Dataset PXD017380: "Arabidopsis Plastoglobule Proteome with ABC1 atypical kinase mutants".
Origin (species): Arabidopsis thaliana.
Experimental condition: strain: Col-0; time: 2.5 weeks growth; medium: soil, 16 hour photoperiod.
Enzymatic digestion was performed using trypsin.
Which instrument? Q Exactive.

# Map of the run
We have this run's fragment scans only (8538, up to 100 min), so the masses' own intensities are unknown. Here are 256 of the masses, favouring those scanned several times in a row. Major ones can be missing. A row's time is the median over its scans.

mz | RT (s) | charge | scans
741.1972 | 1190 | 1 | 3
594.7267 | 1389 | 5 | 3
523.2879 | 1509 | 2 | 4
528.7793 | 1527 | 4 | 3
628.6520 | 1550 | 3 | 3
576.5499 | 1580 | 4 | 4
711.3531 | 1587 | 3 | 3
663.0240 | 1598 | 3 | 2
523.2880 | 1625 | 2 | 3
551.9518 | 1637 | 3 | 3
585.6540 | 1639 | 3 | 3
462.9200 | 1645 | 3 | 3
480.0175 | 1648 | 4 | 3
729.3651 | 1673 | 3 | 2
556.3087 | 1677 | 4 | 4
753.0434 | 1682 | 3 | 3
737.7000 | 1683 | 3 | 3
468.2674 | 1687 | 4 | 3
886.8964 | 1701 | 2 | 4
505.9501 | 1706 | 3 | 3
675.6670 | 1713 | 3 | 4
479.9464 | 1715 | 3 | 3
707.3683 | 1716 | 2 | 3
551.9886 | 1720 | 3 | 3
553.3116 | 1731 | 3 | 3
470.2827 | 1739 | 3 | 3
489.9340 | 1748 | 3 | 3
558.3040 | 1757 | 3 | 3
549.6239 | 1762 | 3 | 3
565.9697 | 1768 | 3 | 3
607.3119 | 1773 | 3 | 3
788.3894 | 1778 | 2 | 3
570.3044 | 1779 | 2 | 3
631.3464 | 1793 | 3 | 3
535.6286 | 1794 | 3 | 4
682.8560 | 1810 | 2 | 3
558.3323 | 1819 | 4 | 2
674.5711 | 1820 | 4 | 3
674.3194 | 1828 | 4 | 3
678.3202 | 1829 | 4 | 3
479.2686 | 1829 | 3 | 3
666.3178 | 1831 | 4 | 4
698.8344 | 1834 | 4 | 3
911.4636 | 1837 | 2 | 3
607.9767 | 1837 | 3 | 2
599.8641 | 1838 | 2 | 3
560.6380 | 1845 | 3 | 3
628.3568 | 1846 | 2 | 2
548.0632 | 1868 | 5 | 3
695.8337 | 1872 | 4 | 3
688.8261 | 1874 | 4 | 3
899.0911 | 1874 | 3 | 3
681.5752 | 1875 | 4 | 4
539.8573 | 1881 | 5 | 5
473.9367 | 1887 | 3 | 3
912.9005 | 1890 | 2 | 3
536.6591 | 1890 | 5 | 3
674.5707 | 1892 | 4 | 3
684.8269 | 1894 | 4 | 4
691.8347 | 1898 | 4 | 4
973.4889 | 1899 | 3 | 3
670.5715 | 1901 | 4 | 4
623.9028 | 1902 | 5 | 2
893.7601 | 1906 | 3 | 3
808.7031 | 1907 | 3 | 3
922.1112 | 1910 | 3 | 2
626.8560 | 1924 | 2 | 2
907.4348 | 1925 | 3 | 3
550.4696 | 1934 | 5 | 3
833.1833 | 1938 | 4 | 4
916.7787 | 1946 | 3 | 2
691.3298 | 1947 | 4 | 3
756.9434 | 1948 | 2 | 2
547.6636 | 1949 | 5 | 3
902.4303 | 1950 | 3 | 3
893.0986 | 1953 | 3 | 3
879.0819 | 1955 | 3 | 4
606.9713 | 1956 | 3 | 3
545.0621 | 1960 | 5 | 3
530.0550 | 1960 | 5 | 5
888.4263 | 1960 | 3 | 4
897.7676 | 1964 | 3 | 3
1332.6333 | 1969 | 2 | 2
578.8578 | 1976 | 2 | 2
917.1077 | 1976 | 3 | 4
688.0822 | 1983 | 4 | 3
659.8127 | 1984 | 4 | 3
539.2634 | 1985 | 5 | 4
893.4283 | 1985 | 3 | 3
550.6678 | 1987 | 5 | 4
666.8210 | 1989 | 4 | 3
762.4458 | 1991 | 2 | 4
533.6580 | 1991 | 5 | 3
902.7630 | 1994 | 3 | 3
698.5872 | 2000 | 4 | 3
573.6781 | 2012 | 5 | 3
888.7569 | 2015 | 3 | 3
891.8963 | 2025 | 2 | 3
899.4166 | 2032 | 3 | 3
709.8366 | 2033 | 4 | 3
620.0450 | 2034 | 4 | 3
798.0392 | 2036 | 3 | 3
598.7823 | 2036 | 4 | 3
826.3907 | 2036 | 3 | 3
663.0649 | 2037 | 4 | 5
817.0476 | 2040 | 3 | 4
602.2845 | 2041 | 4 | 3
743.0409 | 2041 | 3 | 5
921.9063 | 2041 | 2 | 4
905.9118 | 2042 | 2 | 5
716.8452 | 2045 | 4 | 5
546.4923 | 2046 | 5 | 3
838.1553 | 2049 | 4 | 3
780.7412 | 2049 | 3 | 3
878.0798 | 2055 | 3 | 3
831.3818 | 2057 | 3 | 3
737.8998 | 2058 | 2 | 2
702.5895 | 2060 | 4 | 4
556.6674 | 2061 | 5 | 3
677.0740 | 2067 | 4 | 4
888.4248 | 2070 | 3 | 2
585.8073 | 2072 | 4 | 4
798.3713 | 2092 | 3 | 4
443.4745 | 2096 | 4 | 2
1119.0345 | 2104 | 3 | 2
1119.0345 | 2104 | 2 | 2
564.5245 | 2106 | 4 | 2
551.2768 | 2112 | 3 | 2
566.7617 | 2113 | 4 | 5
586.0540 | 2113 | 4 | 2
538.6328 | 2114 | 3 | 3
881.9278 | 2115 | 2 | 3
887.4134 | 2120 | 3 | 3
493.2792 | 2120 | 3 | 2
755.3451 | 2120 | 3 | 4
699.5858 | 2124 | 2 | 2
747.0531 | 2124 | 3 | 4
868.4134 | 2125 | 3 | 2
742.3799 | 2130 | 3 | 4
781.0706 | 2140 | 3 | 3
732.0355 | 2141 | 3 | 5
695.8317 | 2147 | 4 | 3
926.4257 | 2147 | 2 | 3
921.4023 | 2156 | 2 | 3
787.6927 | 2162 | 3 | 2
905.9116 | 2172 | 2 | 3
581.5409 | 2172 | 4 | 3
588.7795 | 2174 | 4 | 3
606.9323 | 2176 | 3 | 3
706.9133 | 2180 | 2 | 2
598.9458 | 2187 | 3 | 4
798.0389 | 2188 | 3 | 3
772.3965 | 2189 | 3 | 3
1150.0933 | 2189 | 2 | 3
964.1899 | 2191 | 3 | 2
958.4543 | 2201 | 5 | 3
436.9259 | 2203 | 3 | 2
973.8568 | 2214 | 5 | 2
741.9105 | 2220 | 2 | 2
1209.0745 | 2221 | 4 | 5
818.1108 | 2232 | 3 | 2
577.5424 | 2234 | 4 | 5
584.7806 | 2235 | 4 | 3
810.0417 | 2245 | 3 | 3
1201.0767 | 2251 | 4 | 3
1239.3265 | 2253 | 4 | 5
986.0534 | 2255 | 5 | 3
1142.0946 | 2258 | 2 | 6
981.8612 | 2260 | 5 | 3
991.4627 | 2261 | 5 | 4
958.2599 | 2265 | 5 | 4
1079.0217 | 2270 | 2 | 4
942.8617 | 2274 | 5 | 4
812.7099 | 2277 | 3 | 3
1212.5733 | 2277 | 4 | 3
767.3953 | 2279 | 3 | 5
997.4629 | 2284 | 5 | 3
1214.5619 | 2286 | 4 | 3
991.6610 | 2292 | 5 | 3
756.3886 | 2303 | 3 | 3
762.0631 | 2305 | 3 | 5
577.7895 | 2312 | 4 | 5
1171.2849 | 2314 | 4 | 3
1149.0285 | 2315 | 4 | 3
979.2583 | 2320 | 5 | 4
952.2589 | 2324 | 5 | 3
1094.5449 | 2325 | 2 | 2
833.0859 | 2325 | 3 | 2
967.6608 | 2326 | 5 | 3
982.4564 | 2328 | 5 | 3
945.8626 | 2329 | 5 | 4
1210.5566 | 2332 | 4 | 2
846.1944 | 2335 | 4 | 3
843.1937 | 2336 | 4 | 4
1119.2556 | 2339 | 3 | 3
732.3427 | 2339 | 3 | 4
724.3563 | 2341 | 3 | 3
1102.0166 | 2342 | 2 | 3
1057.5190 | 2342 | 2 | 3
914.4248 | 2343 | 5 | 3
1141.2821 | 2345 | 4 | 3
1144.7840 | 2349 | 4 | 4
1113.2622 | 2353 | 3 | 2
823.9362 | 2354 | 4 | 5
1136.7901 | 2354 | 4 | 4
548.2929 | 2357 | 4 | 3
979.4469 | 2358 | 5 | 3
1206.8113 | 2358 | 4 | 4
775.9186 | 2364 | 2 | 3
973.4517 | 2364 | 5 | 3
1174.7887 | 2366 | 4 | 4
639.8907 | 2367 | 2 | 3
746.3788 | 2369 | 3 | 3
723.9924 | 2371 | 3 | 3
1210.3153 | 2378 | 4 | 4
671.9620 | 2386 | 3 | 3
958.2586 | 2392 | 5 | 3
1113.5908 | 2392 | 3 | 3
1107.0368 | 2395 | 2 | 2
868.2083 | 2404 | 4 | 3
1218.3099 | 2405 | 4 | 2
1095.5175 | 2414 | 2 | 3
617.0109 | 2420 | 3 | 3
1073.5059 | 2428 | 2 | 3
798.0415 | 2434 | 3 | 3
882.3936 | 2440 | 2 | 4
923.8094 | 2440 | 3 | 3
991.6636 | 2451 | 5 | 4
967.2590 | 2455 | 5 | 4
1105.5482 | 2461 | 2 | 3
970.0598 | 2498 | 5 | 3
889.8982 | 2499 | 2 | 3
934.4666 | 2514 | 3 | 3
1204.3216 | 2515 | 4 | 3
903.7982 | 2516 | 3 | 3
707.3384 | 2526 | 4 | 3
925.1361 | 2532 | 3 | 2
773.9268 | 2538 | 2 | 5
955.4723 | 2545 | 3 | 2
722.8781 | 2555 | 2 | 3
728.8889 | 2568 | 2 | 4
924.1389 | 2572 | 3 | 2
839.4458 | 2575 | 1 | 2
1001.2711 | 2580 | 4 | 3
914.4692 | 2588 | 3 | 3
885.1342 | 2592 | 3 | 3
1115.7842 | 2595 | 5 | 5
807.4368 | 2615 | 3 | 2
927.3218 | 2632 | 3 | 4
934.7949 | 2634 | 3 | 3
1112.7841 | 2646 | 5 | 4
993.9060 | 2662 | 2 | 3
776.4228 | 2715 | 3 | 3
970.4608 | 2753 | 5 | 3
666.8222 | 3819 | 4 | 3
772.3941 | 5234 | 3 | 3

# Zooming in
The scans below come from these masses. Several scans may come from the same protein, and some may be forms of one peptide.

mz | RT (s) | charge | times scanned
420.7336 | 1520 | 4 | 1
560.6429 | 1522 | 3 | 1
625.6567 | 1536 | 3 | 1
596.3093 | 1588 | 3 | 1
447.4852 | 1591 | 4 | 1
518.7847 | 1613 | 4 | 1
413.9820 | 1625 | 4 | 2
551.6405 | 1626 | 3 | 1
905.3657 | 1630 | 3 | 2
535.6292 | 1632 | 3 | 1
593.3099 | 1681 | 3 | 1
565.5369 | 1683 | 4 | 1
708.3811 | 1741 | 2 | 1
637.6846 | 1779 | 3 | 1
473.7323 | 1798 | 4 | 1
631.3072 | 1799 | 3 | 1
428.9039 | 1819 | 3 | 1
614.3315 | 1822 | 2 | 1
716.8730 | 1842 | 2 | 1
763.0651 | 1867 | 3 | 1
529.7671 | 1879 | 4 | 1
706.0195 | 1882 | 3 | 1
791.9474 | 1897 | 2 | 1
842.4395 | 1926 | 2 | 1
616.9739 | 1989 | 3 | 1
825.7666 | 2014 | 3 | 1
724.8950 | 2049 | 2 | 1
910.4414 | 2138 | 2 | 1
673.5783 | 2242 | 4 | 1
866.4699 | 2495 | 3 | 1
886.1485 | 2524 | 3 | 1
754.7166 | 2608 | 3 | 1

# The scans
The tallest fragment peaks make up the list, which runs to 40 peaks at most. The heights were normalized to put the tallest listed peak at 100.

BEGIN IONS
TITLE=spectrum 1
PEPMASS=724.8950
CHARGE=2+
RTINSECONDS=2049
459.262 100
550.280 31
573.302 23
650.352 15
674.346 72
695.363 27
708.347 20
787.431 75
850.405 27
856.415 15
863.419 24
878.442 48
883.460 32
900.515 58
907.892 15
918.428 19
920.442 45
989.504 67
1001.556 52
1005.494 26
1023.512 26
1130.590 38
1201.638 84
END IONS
Plausible peptides: unassigned

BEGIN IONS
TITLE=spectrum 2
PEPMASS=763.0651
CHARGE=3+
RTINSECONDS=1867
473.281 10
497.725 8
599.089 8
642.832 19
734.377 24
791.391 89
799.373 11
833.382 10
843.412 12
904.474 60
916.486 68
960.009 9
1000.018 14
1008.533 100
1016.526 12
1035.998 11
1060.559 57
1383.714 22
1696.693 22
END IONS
Plausible peptides:
1) GVDPSPYRQNLGVIGGQDVTSK, high, 90%
From: F13K23.5 protein (F13K23.5, Q9LPW9)
Fragment assignments:
642.832: b12++
734.377: y7
791.391: y8
904.474: y9
916.486: y17++
960.009: y18++
1000.018: y19-NH3++
1008.533: y19++
1060.559: y11
1383.714: b13

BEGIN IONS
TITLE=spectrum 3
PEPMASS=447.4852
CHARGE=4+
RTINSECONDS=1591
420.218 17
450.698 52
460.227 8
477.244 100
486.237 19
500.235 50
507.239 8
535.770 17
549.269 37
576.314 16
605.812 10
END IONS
Plausible peptides:
1) MDKSSVHDVVLVGGSTR, high, 90%
From: Heat shock 70 kDa protein 4 (HSP70-4, Q9LHA8)
Fragment assignments:
420.218: y4
450.698: b8++
477.244: y5
500.235: b9++
576.314: y6

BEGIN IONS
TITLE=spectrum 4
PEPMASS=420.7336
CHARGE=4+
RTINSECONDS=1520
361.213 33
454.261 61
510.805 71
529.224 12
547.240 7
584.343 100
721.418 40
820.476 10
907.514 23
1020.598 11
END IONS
Plausible peptides:
1) LSDGSSIISVHPRPSK, high, 90%
From: Carotenoid 9,10(9',10')-cleavage dioxygenase 1 (CCD1, O65572)
Fragment assignments:
361.213: y6++
454.261: y8++
510.805: y9++
529.224: b6-H2O
547.240: b6
584.343: y5
721.418: y6
820.476: y7
907.514: y8
1020.598: y9

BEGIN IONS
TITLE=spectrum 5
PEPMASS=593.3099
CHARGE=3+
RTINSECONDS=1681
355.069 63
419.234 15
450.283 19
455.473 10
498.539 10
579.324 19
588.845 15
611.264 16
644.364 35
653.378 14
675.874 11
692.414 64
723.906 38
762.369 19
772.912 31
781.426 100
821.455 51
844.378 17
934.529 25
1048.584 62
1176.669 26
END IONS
Plausible peptides:
1) SEDAAQKNLELEFKR, very high, 99%
From: Aconitate hydratase 2, mitochondrial (ACO2, Q94A28)
Fragment assignments:
450.283: y3
579.324: y4
588.845: y9++
644.364: y10-NH3++
692.414: y5
723.906: y12++
772.912: y13-NH3++
781.426: y13++
821.455: y6
844.378: b8
934.529: y7
1048.584: y8
1176.669: y9

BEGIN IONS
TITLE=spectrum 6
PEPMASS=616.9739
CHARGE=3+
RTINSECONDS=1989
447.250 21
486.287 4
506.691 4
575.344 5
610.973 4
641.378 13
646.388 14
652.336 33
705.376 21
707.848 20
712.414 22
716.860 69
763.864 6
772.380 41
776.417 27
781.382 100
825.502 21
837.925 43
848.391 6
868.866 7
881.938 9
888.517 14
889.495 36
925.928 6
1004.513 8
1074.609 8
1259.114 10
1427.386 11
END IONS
Plausible peptides:
1) SSLEENDWNKAESLVK, very high, 99%
From: F13K23.5 protein (F13K23.5, Q9LPW9)
Fragment assignments:
575.344: y5
610.973: precursor-H2O+++
646.388: y6
652.336: y11++
707.848: y12-H2O++
716.860: y12++
772.380: y13-H2O++
781.382: y13++
837.925: y14++
888.517: y8
1074.609: y9

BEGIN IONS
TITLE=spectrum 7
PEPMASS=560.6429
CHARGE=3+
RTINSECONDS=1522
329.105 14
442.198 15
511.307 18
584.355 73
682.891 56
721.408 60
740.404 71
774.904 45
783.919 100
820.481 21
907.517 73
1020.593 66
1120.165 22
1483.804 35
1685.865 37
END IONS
The same neutral mass as scan 4, at another charge and at about the same time. Shared peaks include scan 4's y5, y6, y7, y8 and y9.
Plausible peptides:
1) LSDGSSIISVHPRPSK, very high, 99%
From: Carotenoid 9,10(9',10')-cleavage dioxygenase 1 (CCD1, O65572)
Fragment assignments:
442.198: b5-H2O
584.355: y5
682.891: y13++
721.408: y6
740.404: y14++
774.904: y15-H2O++
783.919: y15++
820.481: y7
907.517: y8
1020.593: y9

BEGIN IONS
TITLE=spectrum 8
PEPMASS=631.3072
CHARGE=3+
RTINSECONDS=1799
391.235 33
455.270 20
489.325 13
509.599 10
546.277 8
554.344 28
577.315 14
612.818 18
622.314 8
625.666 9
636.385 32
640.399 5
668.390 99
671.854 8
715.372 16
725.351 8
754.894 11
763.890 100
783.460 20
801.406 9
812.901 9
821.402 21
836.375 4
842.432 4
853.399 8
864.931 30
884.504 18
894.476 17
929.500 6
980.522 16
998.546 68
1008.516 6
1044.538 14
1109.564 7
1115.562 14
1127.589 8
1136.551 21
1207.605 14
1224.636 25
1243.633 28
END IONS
Plausible peptides:
1) YSDPSVQADKSHWPFK, very high, 99%
From: Heat shock 70 kDa protein 4 (HSP70-4, Q9LHA8)
Fragment assignments:
391.235: y3
509.599: y13+++
577.315: y4
622.314: y10++
671.854: y11++
715.372: y12++
754.894: y13-H2O++
763.890: y13++
801.406: y6
812.901: y14-NH3++
821.402: y14++
864.931: y15++
929.500: y7
1044.538: y8
1115.562: y9
1243.633: y10
Looks chimeric with: RQAVVNPENTFFSVKR, 3+, precursor 631.35. Ions: b5 554.344, y5 636.385, b6 668.390, y7 884.504, b8 894.476, y8 998.546, y9 1127.589, y10 1224.636

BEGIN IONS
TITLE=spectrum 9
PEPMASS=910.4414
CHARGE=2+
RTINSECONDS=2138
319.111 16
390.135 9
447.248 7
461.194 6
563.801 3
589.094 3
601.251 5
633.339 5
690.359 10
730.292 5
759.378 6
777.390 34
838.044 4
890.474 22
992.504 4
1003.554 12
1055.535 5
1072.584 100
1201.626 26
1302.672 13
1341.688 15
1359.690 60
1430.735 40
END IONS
Plausible peptides:
1) EMEKQIGYEFDFKR, low, 40%
From: At5g50330 (MXI22.4, Q0WSU9), if the peptide is right
Fragment assignments:
390.135: b3
759.378: b6
1302.672: y10
1430.735: y11

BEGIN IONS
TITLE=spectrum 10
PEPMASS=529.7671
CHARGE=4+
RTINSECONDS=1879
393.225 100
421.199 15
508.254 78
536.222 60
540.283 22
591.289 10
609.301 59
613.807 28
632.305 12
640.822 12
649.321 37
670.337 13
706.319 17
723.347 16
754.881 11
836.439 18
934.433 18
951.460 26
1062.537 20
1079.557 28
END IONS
Plausible peptides:
1) YKEDIQLM[Oxidation]KDLNTDAFR, very high, 99%
From: Beta-D-glucopyranosyl abscisate beta-glucosidase (BGLU18, Q9SE50)
Fragment assignments:
393.225: y3
508.254: y4
540.283: y9++
591.289: y5-H2O
609.301: y5
613.807: y10++
632.305: b5-NH3
640.822: b10++
649.321: b5
670.337: y11++
706.319: y6-NH3
723.347: y6
836.439: y7
934.433: y8-NH3
951.460: y8
1062.537: y9-NH3
1079.557: y9

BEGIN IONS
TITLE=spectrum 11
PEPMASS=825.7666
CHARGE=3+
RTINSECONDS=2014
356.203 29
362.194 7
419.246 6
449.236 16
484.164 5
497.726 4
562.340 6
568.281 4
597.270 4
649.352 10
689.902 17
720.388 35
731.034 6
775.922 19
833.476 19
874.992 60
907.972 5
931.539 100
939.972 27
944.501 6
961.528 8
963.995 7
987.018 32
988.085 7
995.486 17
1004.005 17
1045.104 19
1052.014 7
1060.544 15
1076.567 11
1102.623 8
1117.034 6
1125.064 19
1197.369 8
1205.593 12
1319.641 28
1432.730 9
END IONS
Plausible peptides:
1) LLEIQGNM[Oxidation]KLNEDQLASLSSQK, very high, 99%
From: Trigger factor-like protein TIG, Chloroplastic (TIG, Q8S9L5)
Fragment assignments:
449.236: y4
649.352: y6
720.388: y7
833.476: y8
907.972: y17-CH4SO++
939.972: y17++
944.501: y9-NH3
961.528: y9
995.486: y18-NH3++
1004.005: y18++
1052.014: y19-NH3++
1060.544: y19++
1076.567: y10
1125.064: y20++
1205.593: y11
1319.641: y12
1432.730: y13

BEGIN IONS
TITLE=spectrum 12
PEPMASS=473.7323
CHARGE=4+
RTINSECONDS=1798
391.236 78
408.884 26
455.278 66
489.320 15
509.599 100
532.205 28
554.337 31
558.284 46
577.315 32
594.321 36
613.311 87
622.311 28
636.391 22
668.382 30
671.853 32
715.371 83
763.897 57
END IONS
Same neutral mass as scan 8, in a different charge state and at about the same time. Recurring here: scan 8's y3, y4, y10++, y11++, y12++, y13++ and y13+++.
Plausible peptides:
1) YSDPSVQADKSHWPFK, high, 90%
From: Heat shock 70 kDa protein 4 (HSP70-4, Q9LHA8)
Fragment assignments:
391.236: y3
509.599: y13+++
532.205: b5-H2O
558.284: y9++
577.315: y4
613.311: y10-H2O++
622.311: y10++
671.853: y11++
715.371: y12++
763.897: y13++

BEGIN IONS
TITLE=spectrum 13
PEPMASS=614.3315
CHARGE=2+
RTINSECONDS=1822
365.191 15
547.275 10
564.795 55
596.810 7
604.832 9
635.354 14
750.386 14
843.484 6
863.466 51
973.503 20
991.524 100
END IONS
Plausible peptides:
1) VHQLDFALER, very high, 99%
From: F13K23.5 protein (F13K23.5, Q9LPW9)
Fragment assignments:
365.191: b3
564.795: y9++
635.354: y5
750.386: y6
863.466: y7
991.524: y8

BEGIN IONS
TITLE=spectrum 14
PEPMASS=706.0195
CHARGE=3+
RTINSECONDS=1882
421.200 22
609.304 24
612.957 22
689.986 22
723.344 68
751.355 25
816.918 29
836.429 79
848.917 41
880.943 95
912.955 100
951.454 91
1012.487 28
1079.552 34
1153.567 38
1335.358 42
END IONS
Same neutral mass as scan 10, in a different charge state and at about the same time. Shared peaks include scan 10's y5, y6, y7, y8 and y9.
Plausible peptides:
1) YKEDIQLM[Oxidation]KDLNTDAFR, high, 90%
From: Beta-D-glucopyranosyl abscisate beta-glucosidase (BGLU18, Q9SE50)
Fragment assignments:
609.304: y5
723.344: y6
836.429: y7
880.943: y15-CH4SO++
912.955: y15++
951.454: y8
1079.552: y9

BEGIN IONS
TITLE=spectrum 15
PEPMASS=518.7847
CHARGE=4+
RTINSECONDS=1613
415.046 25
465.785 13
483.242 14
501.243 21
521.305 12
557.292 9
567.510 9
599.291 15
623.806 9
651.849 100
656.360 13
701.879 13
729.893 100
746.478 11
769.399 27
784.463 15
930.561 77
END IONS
Plausible peptides:
1) QAVMAIGVDEQPSKETLKK, high, 90%
From: D-3-phosphoglycerate dehydrogenase 3, chloroplastic (PGDH3, Q9LT69)
Fragment assignments:
465.785: y8++
483.242: b5-H2O
521.305: y9-NH3++
651.849: y11++
656.360: internal PSKETL
729.893: y13++
746.478: y6
930.561: y8

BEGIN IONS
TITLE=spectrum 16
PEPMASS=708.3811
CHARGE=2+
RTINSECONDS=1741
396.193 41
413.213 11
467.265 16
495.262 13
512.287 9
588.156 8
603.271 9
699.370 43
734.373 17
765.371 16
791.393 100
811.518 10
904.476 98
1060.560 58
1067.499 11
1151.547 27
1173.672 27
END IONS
Against scan 2, this peptide measures about 871.43 Da lighter. Shared peaks include scan 2's y7, y8, y9 and y11. Shifted by that mass: that scan's b13 to 512.287 (b5 here).
Plausible peptides:
1) QNLGVIGGQDVTSK, high, 90%
From: F13K23.5 protein (F13K23.5, Q9LPW9)
Fragment assignments:
396.193: y8++
413.213: b4
495.262: b5-NH3
512.287: b5
699.370: precursor-H2O++
734.373: y7
791.393: y8
904.476: y9
1060.560: y11

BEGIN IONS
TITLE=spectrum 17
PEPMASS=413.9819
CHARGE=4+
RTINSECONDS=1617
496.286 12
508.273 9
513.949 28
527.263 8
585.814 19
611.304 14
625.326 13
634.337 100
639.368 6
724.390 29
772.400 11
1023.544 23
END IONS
Plausible peptides:
1) IGSKPFNGKLDVYSK, very high, 99%
From: Beta-D-glucopyranosyl abscisate beta-glucosidase (BGLU18, Q9SE50)
Fragment assignments:
496.286: y4
513.949: y14+++
585.814: y10++
611.304: y5
625.326: y11-H2O++
634.337: y11++
724.390: y6
1023.544: y9

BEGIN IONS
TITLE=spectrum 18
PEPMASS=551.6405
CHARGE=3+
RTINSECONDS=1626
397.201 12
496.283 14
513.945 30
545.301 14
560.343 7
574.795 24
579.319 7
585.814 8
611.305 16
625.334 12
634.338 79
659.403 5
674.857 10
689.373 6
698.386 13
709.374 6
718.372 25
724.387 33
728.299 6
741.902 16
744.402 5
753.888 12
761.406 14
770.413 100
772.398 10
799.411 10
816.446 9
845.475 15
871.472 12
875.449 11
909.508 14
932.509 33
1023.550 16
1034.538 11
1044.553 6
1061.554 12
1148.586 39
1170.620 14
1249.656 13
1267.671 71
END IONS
The same neutral mass as scan 17, at another charge and at about the same time. Recurring here: scan 17's y4, y5, y6, y9, y10++, y11++ and y14+++.
Plausible peptides:
1) IGSKPFNGKLDVYSK, very high, 99%
From: Beta-D-glucopyranosyl abscisate beta-glucosidase (BGLU18, Q9SE50)
Fragment assignments:
496.283: y4
513.945: y14+++
579.319: b11++
585.814: y10++
611.305: y5
625.334: y11-H2O++
634.338: y11++
689.373: y12-H2O++
698.386: y12++
724.387: y6
741.902: y13++
744.402: b7
761.406: y14-H2O++
770.413: y14++
909.508: y8
1023.550: y9
1170.620: y10
1249.656: y11-H2O
1267.671: y11
Looks chimeric with: FASSLSESGEVKVEGK, 3+, precursor 551.95. Ions: y5 560.343, y8 845.475, y9 932.509, y10 1061.554, y11 1148.586

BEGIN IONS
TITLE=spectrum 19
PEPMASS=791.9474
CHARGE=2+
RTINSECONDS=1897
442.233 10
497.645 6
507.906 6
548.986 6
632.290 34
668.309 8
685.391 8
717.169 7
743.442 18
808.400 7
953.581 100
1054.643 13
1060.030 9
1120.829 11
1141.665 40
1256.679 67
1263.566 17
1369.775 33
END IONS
Plausible peptides:
1) NVLDSTPLPTRLEK, high, 90%
From: Protein SUPPRESSOR OF QUENCHING 1, chloroplastic (SOQ1, Q8VZ10)
Fragment assignments:
442.233: b4
685.391: y12++
743.442: y6
953.581: y8
1054.643: y9
1141.665: y10
1256.679: y11
1369.775: y12

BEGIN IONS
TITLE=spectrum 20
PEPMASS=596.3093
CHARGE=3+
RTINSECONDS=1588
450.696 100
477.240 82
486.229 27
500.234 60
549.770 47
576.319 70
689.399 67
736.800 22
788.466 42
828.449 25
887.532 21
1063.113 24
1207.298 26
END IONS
The same neutral mass as scan 3, in a different charge state and at about the same time. The peaks in common include that scan's b8++, b9++, y5 and y6.
Plausible peptides:
1) MDKSSVHDVVLVGGSTR, high, 90%
From: Heat shock 70 kDa protein 4 (HSP70-4, Q9LHA8)
Fragment assignments:
450.696: b8++
477.240: y5
500.234: b9++
549.770: b10++
576.319: y6
689.399: y7
788.466: y8
828.449: y16++
887.532: y9

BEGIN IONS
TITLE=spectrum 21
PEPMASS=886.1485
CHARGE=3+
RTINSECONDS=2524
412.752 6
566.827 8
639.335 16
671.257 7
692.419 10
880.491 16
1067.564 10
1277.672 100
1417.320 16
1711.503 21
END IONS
Plausible peptides:
1) IIYKDLITNGFTPNWSTYAALVR, low, 60%
From: Pentatricopeptide repeat-containing protein At4g16390, chloroplastic (P67, Q8GWE0), if the peptide is right
Fragment assignments:
639.335: y11++
692.419: y6
880.491: y8
1277.672: y11

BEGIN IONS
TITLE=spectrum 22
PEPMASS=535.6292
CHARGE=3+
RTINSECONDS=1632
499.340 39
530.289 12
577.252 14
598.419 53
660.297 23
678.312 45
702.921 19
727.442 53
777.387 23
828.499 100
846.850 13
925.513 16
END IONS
Plausible peptides:
1) KFDGETVTEVVRPK, high, 90%
From: Uncharacterized protein AT4g22290 (At4g22290, O49634)
Fragment assignments:
499.340: y4
577.252: b5
598.419: y5
660.297: b6-H2O
678.312: b6
727.442: y6
777.387: b7
828.499: y7

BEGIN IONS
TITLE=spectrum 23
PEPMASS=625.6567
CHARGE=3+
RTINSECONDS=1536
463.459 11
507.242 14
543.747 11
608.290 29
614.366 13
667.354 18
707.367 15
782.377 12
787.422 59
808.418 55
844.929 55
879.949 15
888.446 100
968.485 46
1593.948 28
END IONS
Plausible peptides:
1) VSDIRPGQDVTVTTDSGK, high, 90%
From: Aconitate hydratase 2, mitochondrial (ACO2, Q94A28)
Fragment assignments:
507.242: y5
608.290: y6
707.367: y7
787.422: y15++
808.418: y8
844.929: y16++
888.446: y17++
968.485: b9

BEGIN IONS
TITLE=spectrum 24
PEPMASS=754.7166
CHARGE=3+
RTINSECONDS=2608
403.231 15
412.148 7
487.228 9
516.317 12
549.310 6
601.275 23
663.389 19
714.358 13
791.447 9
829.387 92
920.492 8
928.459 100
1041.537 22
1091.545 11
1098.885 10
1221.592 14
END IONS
Plausible peptides:
1) MNGAIGGDLLLNFPDMSVLER, low, 60%
From: Transcription factor bHLH63 (BHLH63, Q8GY61), if the peptide is right
Fragment assignments:
487.228: b5
516.317: y4
601.275: b7
829.387: b9
928.459: y8-H2O

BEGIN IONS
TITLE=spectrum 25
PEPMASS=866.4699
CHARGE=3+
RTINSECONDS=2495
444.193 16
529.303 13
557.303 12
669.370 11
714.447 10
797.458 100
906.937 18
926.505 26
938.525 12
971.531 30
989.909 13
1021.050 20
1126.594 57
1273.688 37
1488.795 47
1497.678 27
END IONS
Plausible peptides:
1) ALDSGIVAQAALDVFTVEPPVKDNK, high, 90%
From: D-3-phosphoglycerate dehydrogenase 3, chloroplastic (PGDH3, Q9LT69)
Fragment assignments:
529.303: a6
557.303: b6
797.458: y7
926.505: b10
971.531: y18++
1021.050: y19++
1126.594: y10
1273.688: y11

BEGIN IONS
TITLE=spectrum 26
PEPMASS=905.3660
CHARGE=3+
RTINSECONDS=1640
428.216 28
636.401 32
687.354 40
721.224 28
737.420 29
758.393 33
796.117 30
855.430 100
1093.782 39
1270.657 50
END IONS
Plausible peptides:
1) M[Oxidation]YQGAGPDMGGAGGM[Oxidation]DDDTPAGGSGGAGPK, very low, 20%
2) MYQGAGPDM[Oxidation]GGAGGM[Oxidation]DDDTPAGGSGGAGPK, very low, 20%
3) M[Oxidation]YQGAGPDM[Oxidation]GGAGGMDDDTPAGGSGGAGPK, very low, 20%
From: Heat shock 70 kDa protein 4 (HSP70-4, Q9LHA8), if the peptide is right
Fragment assignments, assuming the first:
428.216: y11++
687.354: y9
758.393: y10
855.430: y11

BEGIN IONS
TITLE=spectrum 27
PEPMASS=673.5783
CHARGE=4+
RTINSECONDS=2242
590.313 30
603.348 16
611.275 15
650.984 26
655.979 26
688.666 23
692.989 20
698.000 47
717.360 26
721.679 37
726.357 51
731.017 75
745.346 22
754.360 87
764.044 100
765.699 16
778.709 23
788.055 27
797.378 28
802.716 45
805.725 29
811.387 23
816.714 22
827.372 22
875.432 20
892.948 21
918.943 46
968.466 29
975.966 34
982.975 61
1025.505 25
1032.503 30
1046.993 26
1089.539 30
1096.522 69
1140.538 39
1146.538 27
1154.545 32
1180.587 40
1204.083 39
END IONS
Plausible peptides: no peptide assigned

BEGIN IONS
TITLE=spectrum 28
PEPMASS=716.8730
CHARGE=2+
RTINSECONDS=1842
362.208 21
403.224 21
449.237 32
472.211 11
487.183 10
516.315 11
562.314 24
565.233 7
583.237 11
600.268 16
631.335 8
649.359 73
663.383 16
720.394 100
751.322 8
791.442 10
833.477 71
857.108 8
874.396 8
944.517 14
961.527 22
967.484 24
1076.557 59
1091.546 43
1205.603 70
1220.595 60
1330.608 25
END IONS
Compared with scan 11, the neutral mass is about 1042.55 Da lighter. The peaks in common include that scan's y4, y6, y7, y8, y9, y10 and y11.
Plausible peptides:
1) LNEDQLASLSSQK, very high, 99%
From: Trigger factor-like protein TIG, Chloroplastic (TIG, Q8S9L5)
Fragment assignments:
362.208: y3
449.237: y4
472.211: b4
487.183: internal NEDQ
562.314: y5
583.237: b5-NH3
600.268: b5
631.335: y6-H2O
649.359: y6
720.394: y7
833.477: y8
944.517: y9-NH3
961.527: y9
967.484: b9-NH3
1076.557: y10
1205.603: y11

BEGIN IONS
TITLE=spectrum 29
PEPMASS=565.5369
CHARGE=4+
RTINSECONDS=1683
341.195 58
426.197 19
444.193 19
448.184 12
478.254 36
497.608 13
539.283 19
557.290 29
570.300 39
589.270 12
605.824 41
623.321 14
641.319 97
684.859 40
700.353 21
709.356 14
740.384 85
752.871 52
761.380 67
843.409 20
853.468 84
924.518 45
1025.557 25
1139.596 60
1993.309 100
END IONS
Plausible peptides:
1) ILDNTYGNGTANTALVYHHGK, very high, 99%
From: Carotenoid 9,10(9',10')-cleavage dioxygenase 1 (CCD1, O65572)
Fragment assignments:
341.195: y3
478.254: y4
539.283: b5-H2O
557.290: b5
570.300: y10++
605.824: y11++
641.319: y5
684.859: y13++
740.384: y6
761.380: y15-H2O++
843.409: y16-NH3++
853.468: y7
924.518: y8
1025.557: y9
1139.596: y10

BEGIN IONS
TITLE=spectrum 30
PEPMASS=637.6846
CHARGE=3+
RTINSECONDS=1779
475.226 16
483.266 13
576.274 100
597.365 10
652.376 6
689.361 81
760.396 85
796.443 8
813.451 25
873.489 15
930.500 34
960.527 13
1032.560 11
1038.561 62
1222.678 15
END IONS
Plausible peptides:
1) VKGAQLSEPAGLAITENGR, high, 90%
From: Protein SUPPRESSOR OF QUENCHING 1, chloroplastic (SOQ1, Q8VZ10)
Fragment assignments:
475.226: y4
576.274: y5
597.365: b6
689.361: y6
760.396: y7
813.451: b8
873.489: y8
930.500: y9
1038.561: b11
1222.678: b13

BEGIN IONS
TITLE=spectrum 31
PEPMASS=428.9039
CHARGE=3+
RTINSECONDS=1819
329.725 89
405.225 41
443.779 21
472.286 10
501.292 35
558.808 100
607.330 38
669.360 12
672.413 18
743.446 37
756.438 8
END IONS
Plausible peptides:
1) APDDLDTRLLR, very high, 99%
From: D-3-phosphoglycerate dehydrogenase 3, chloroplastic (PGDH3, Q9LT69)
Fragment assignments:
329.725: y5++
405.225: y10+++
443.779: y7++
501.292: y8++
558.808: y9++
607.330: y10++
756.438: y6-NH3

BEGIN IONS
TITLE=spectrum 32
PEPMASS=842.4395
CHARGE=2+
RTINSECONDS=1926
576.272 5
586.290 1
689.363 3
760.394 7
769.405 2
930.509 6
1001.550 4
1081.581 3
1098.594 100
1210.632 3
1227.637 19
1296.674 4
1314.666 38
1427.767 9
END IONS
Compared with scan 30, the neutral mass is about 227.17 Da lighter. Recurring here: that scan's y5, y6, y7 and y9. Moved by the same mass: scan 30's b8 to 586.290 (b6 here).
Plausible peptides:
1) GAQLSEPAGLAITENGR, very high, 99%
From: Protein SUPPRESSOR OF QUENCHING 1, chloroplastic (SOQ1, Q8VZ10)
Fragment assignments:
576.272: y5
586.290: b6
689.363: y6
760.394: y7
769.405: y15-H2O++
930.509: y9
1001.550: y10
1081.581: y11-NH3
1098.594: y11
1210.632: y12-NH3
1227.637: y12
1296.674: y13-H2O
1314.666: y13
1427.767: y14

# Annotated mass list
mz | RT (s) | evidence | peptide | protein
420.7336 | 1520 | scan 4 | LSDGSSIISVHPRPSK | CCD1
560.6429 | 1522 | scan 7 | LSDGSSIISVHPRPSK | CCD1
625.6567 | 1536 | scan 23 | VSDIRPGQDVTVTTDSGK | ACO2
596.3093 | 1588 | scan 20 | MDKSSVHDVVLVGGSTR | HSP70-4
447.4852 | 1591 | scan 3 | MDKSSVHDVVLVGGSTR | HSP70-4
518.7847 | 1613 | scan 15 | QAVMAIGVDEQPSKETLKK | PGDH3
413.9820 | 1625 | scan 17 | IGSKPFNGKLDVYSK | BGLU18
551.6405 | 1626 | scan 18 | IGSKPFNGKLDVYSK | BGLU18
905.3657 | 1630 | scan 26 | M[Oxidation]YQGAGPDMGGAGGM[Oxidation]DDDTPAGGSGGAGPK (only a guess) | HSP70-4, if the peptide is right
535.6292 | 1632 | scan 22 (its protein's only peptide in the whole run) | KFDGETVTEVVRPK | Uncharacterized protein AT4g22290 (O49634) (rests on one peptide)
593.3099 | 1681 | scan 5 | SEDAAQKNLELEFKR | ACO2
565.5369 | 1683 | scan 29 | ILDNTYGNGTANTALVYHHGK | CCD1
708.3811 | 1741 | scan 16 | QNLGVIGGQDVTSK | F13K23.5
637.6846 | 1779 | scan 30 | VKGAQLSEPAGLAITENGR | SOQ1
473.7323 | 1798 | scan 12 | YSDPSVQADKSHWPFK | HSP70-4
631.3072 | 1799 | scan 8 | YSDPSVQADKSHWPFK | HSP70-4
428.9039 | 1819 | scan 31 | APDDLDTRLLR | PGDH3
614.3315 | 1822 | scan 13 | VHQLDFALER | F13K23.5
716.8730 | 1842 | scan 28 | LNEDQLASLSSQK | TIG
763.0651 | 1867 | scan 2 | GVDPSPYRQNLGVIGGQDVTSK | F13K23.5
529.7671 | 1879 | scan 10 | YKEDIQLM[Oxidation]KDLNTDAFR | BGLU18
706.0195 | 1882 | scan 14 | YKEDIQLM[Oxidation]KDLNTDAFR | BGLU18
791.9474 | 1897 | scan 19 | NVLDSTPLPTRLEK | SOQ1
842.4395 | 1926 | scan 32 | GAQLSEPAGLAITENGR | SOQ1
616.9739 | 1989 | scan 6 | SSLEENDWNKAESLVK | F13K23.5
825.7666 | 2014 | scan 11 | LLEIQGNM[Oxidation]KLNEDQLASLSSQK | TIG
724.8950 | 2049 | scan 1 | unknown | -
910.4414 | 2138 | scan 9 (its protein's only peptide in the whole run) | EMEKQIGYEFDFKR (only a guess) | MXI22.4, if the peptide is right (rests on one peptide)
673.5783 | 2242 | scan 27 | unknown | -
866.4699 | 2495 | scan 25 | ALDSGIVAQAALDVFTVEPPVKDNK | PGDH3
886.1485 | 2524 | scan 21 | IIYKDLITNGFTPNWSTYAALVR (uncertain) | P67, if the peptide is right
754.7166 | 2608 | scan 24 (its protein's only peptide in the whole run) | MNGAIGGDLLLNFPDMSVLER (uncertain) | BHLH63, if the peptide is right (rests on one peptide)

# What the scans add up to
- Scans 2, 6, 13 and 16: 4 peptides of F13K23.5 protein (F13K23.5, Q9LPW9). These scans cover residues 407-422, 472-493 and 635-644 of its 775 residues.
- Scans 3, 8, 12 and 20: 2 peptides of Heat shock 70 kDa protein 4 (HSP70-4, Q9LHA8). These scans cover residues 81-96 and 332-348 of its 650 residues. Scan 26 may belong here too.
- Scans 4, 7 and 29: 2 peptides of Carotenoid 9,10(9',10')-cleavage dioxygenase 1 (CCD1, O65572). These scans cover residues 5-20 and 162-182 of its 538 residues.
- Scans 5 and 23: 2 peptides of Aconitate hydratase 2, mitochondrial (ACO2, Q94A28). These scans cover residues 236-250 and 945-962 of its 995 residues.
- Scans 10, 14, 17 and 18: 2 peptides of Beta-D-glucopyranosyl abscisate beta-glucosidase (BGLU18, Q9SE50). These scans cover residues 99-115 and 386-400 of its 528 residues.
- Scans 11 and 28: 2 peptides of Trigger factor-like protein TIG, Chloroplastic (TIG, Q8S9L5). These scans cover residues 436-457 of its 547 residues.
- Scans 15, 25 and 31: 3 peptides of D-3-phosphoglycerate dehydrogenase 3, chloroplastic (PGDH3, Q9LT69). These scans cover residues 288-312, 406-416 and 555-573 of its 588 residues.
- Scans 19, 30 and 32: 3 peptides of Protein SUPPRESSOR OF QUENCHING 1, chloroplastic (SOQ1, Q8VZ10). These scans cover residues 542-555 and 852-870 of its 1055 residues.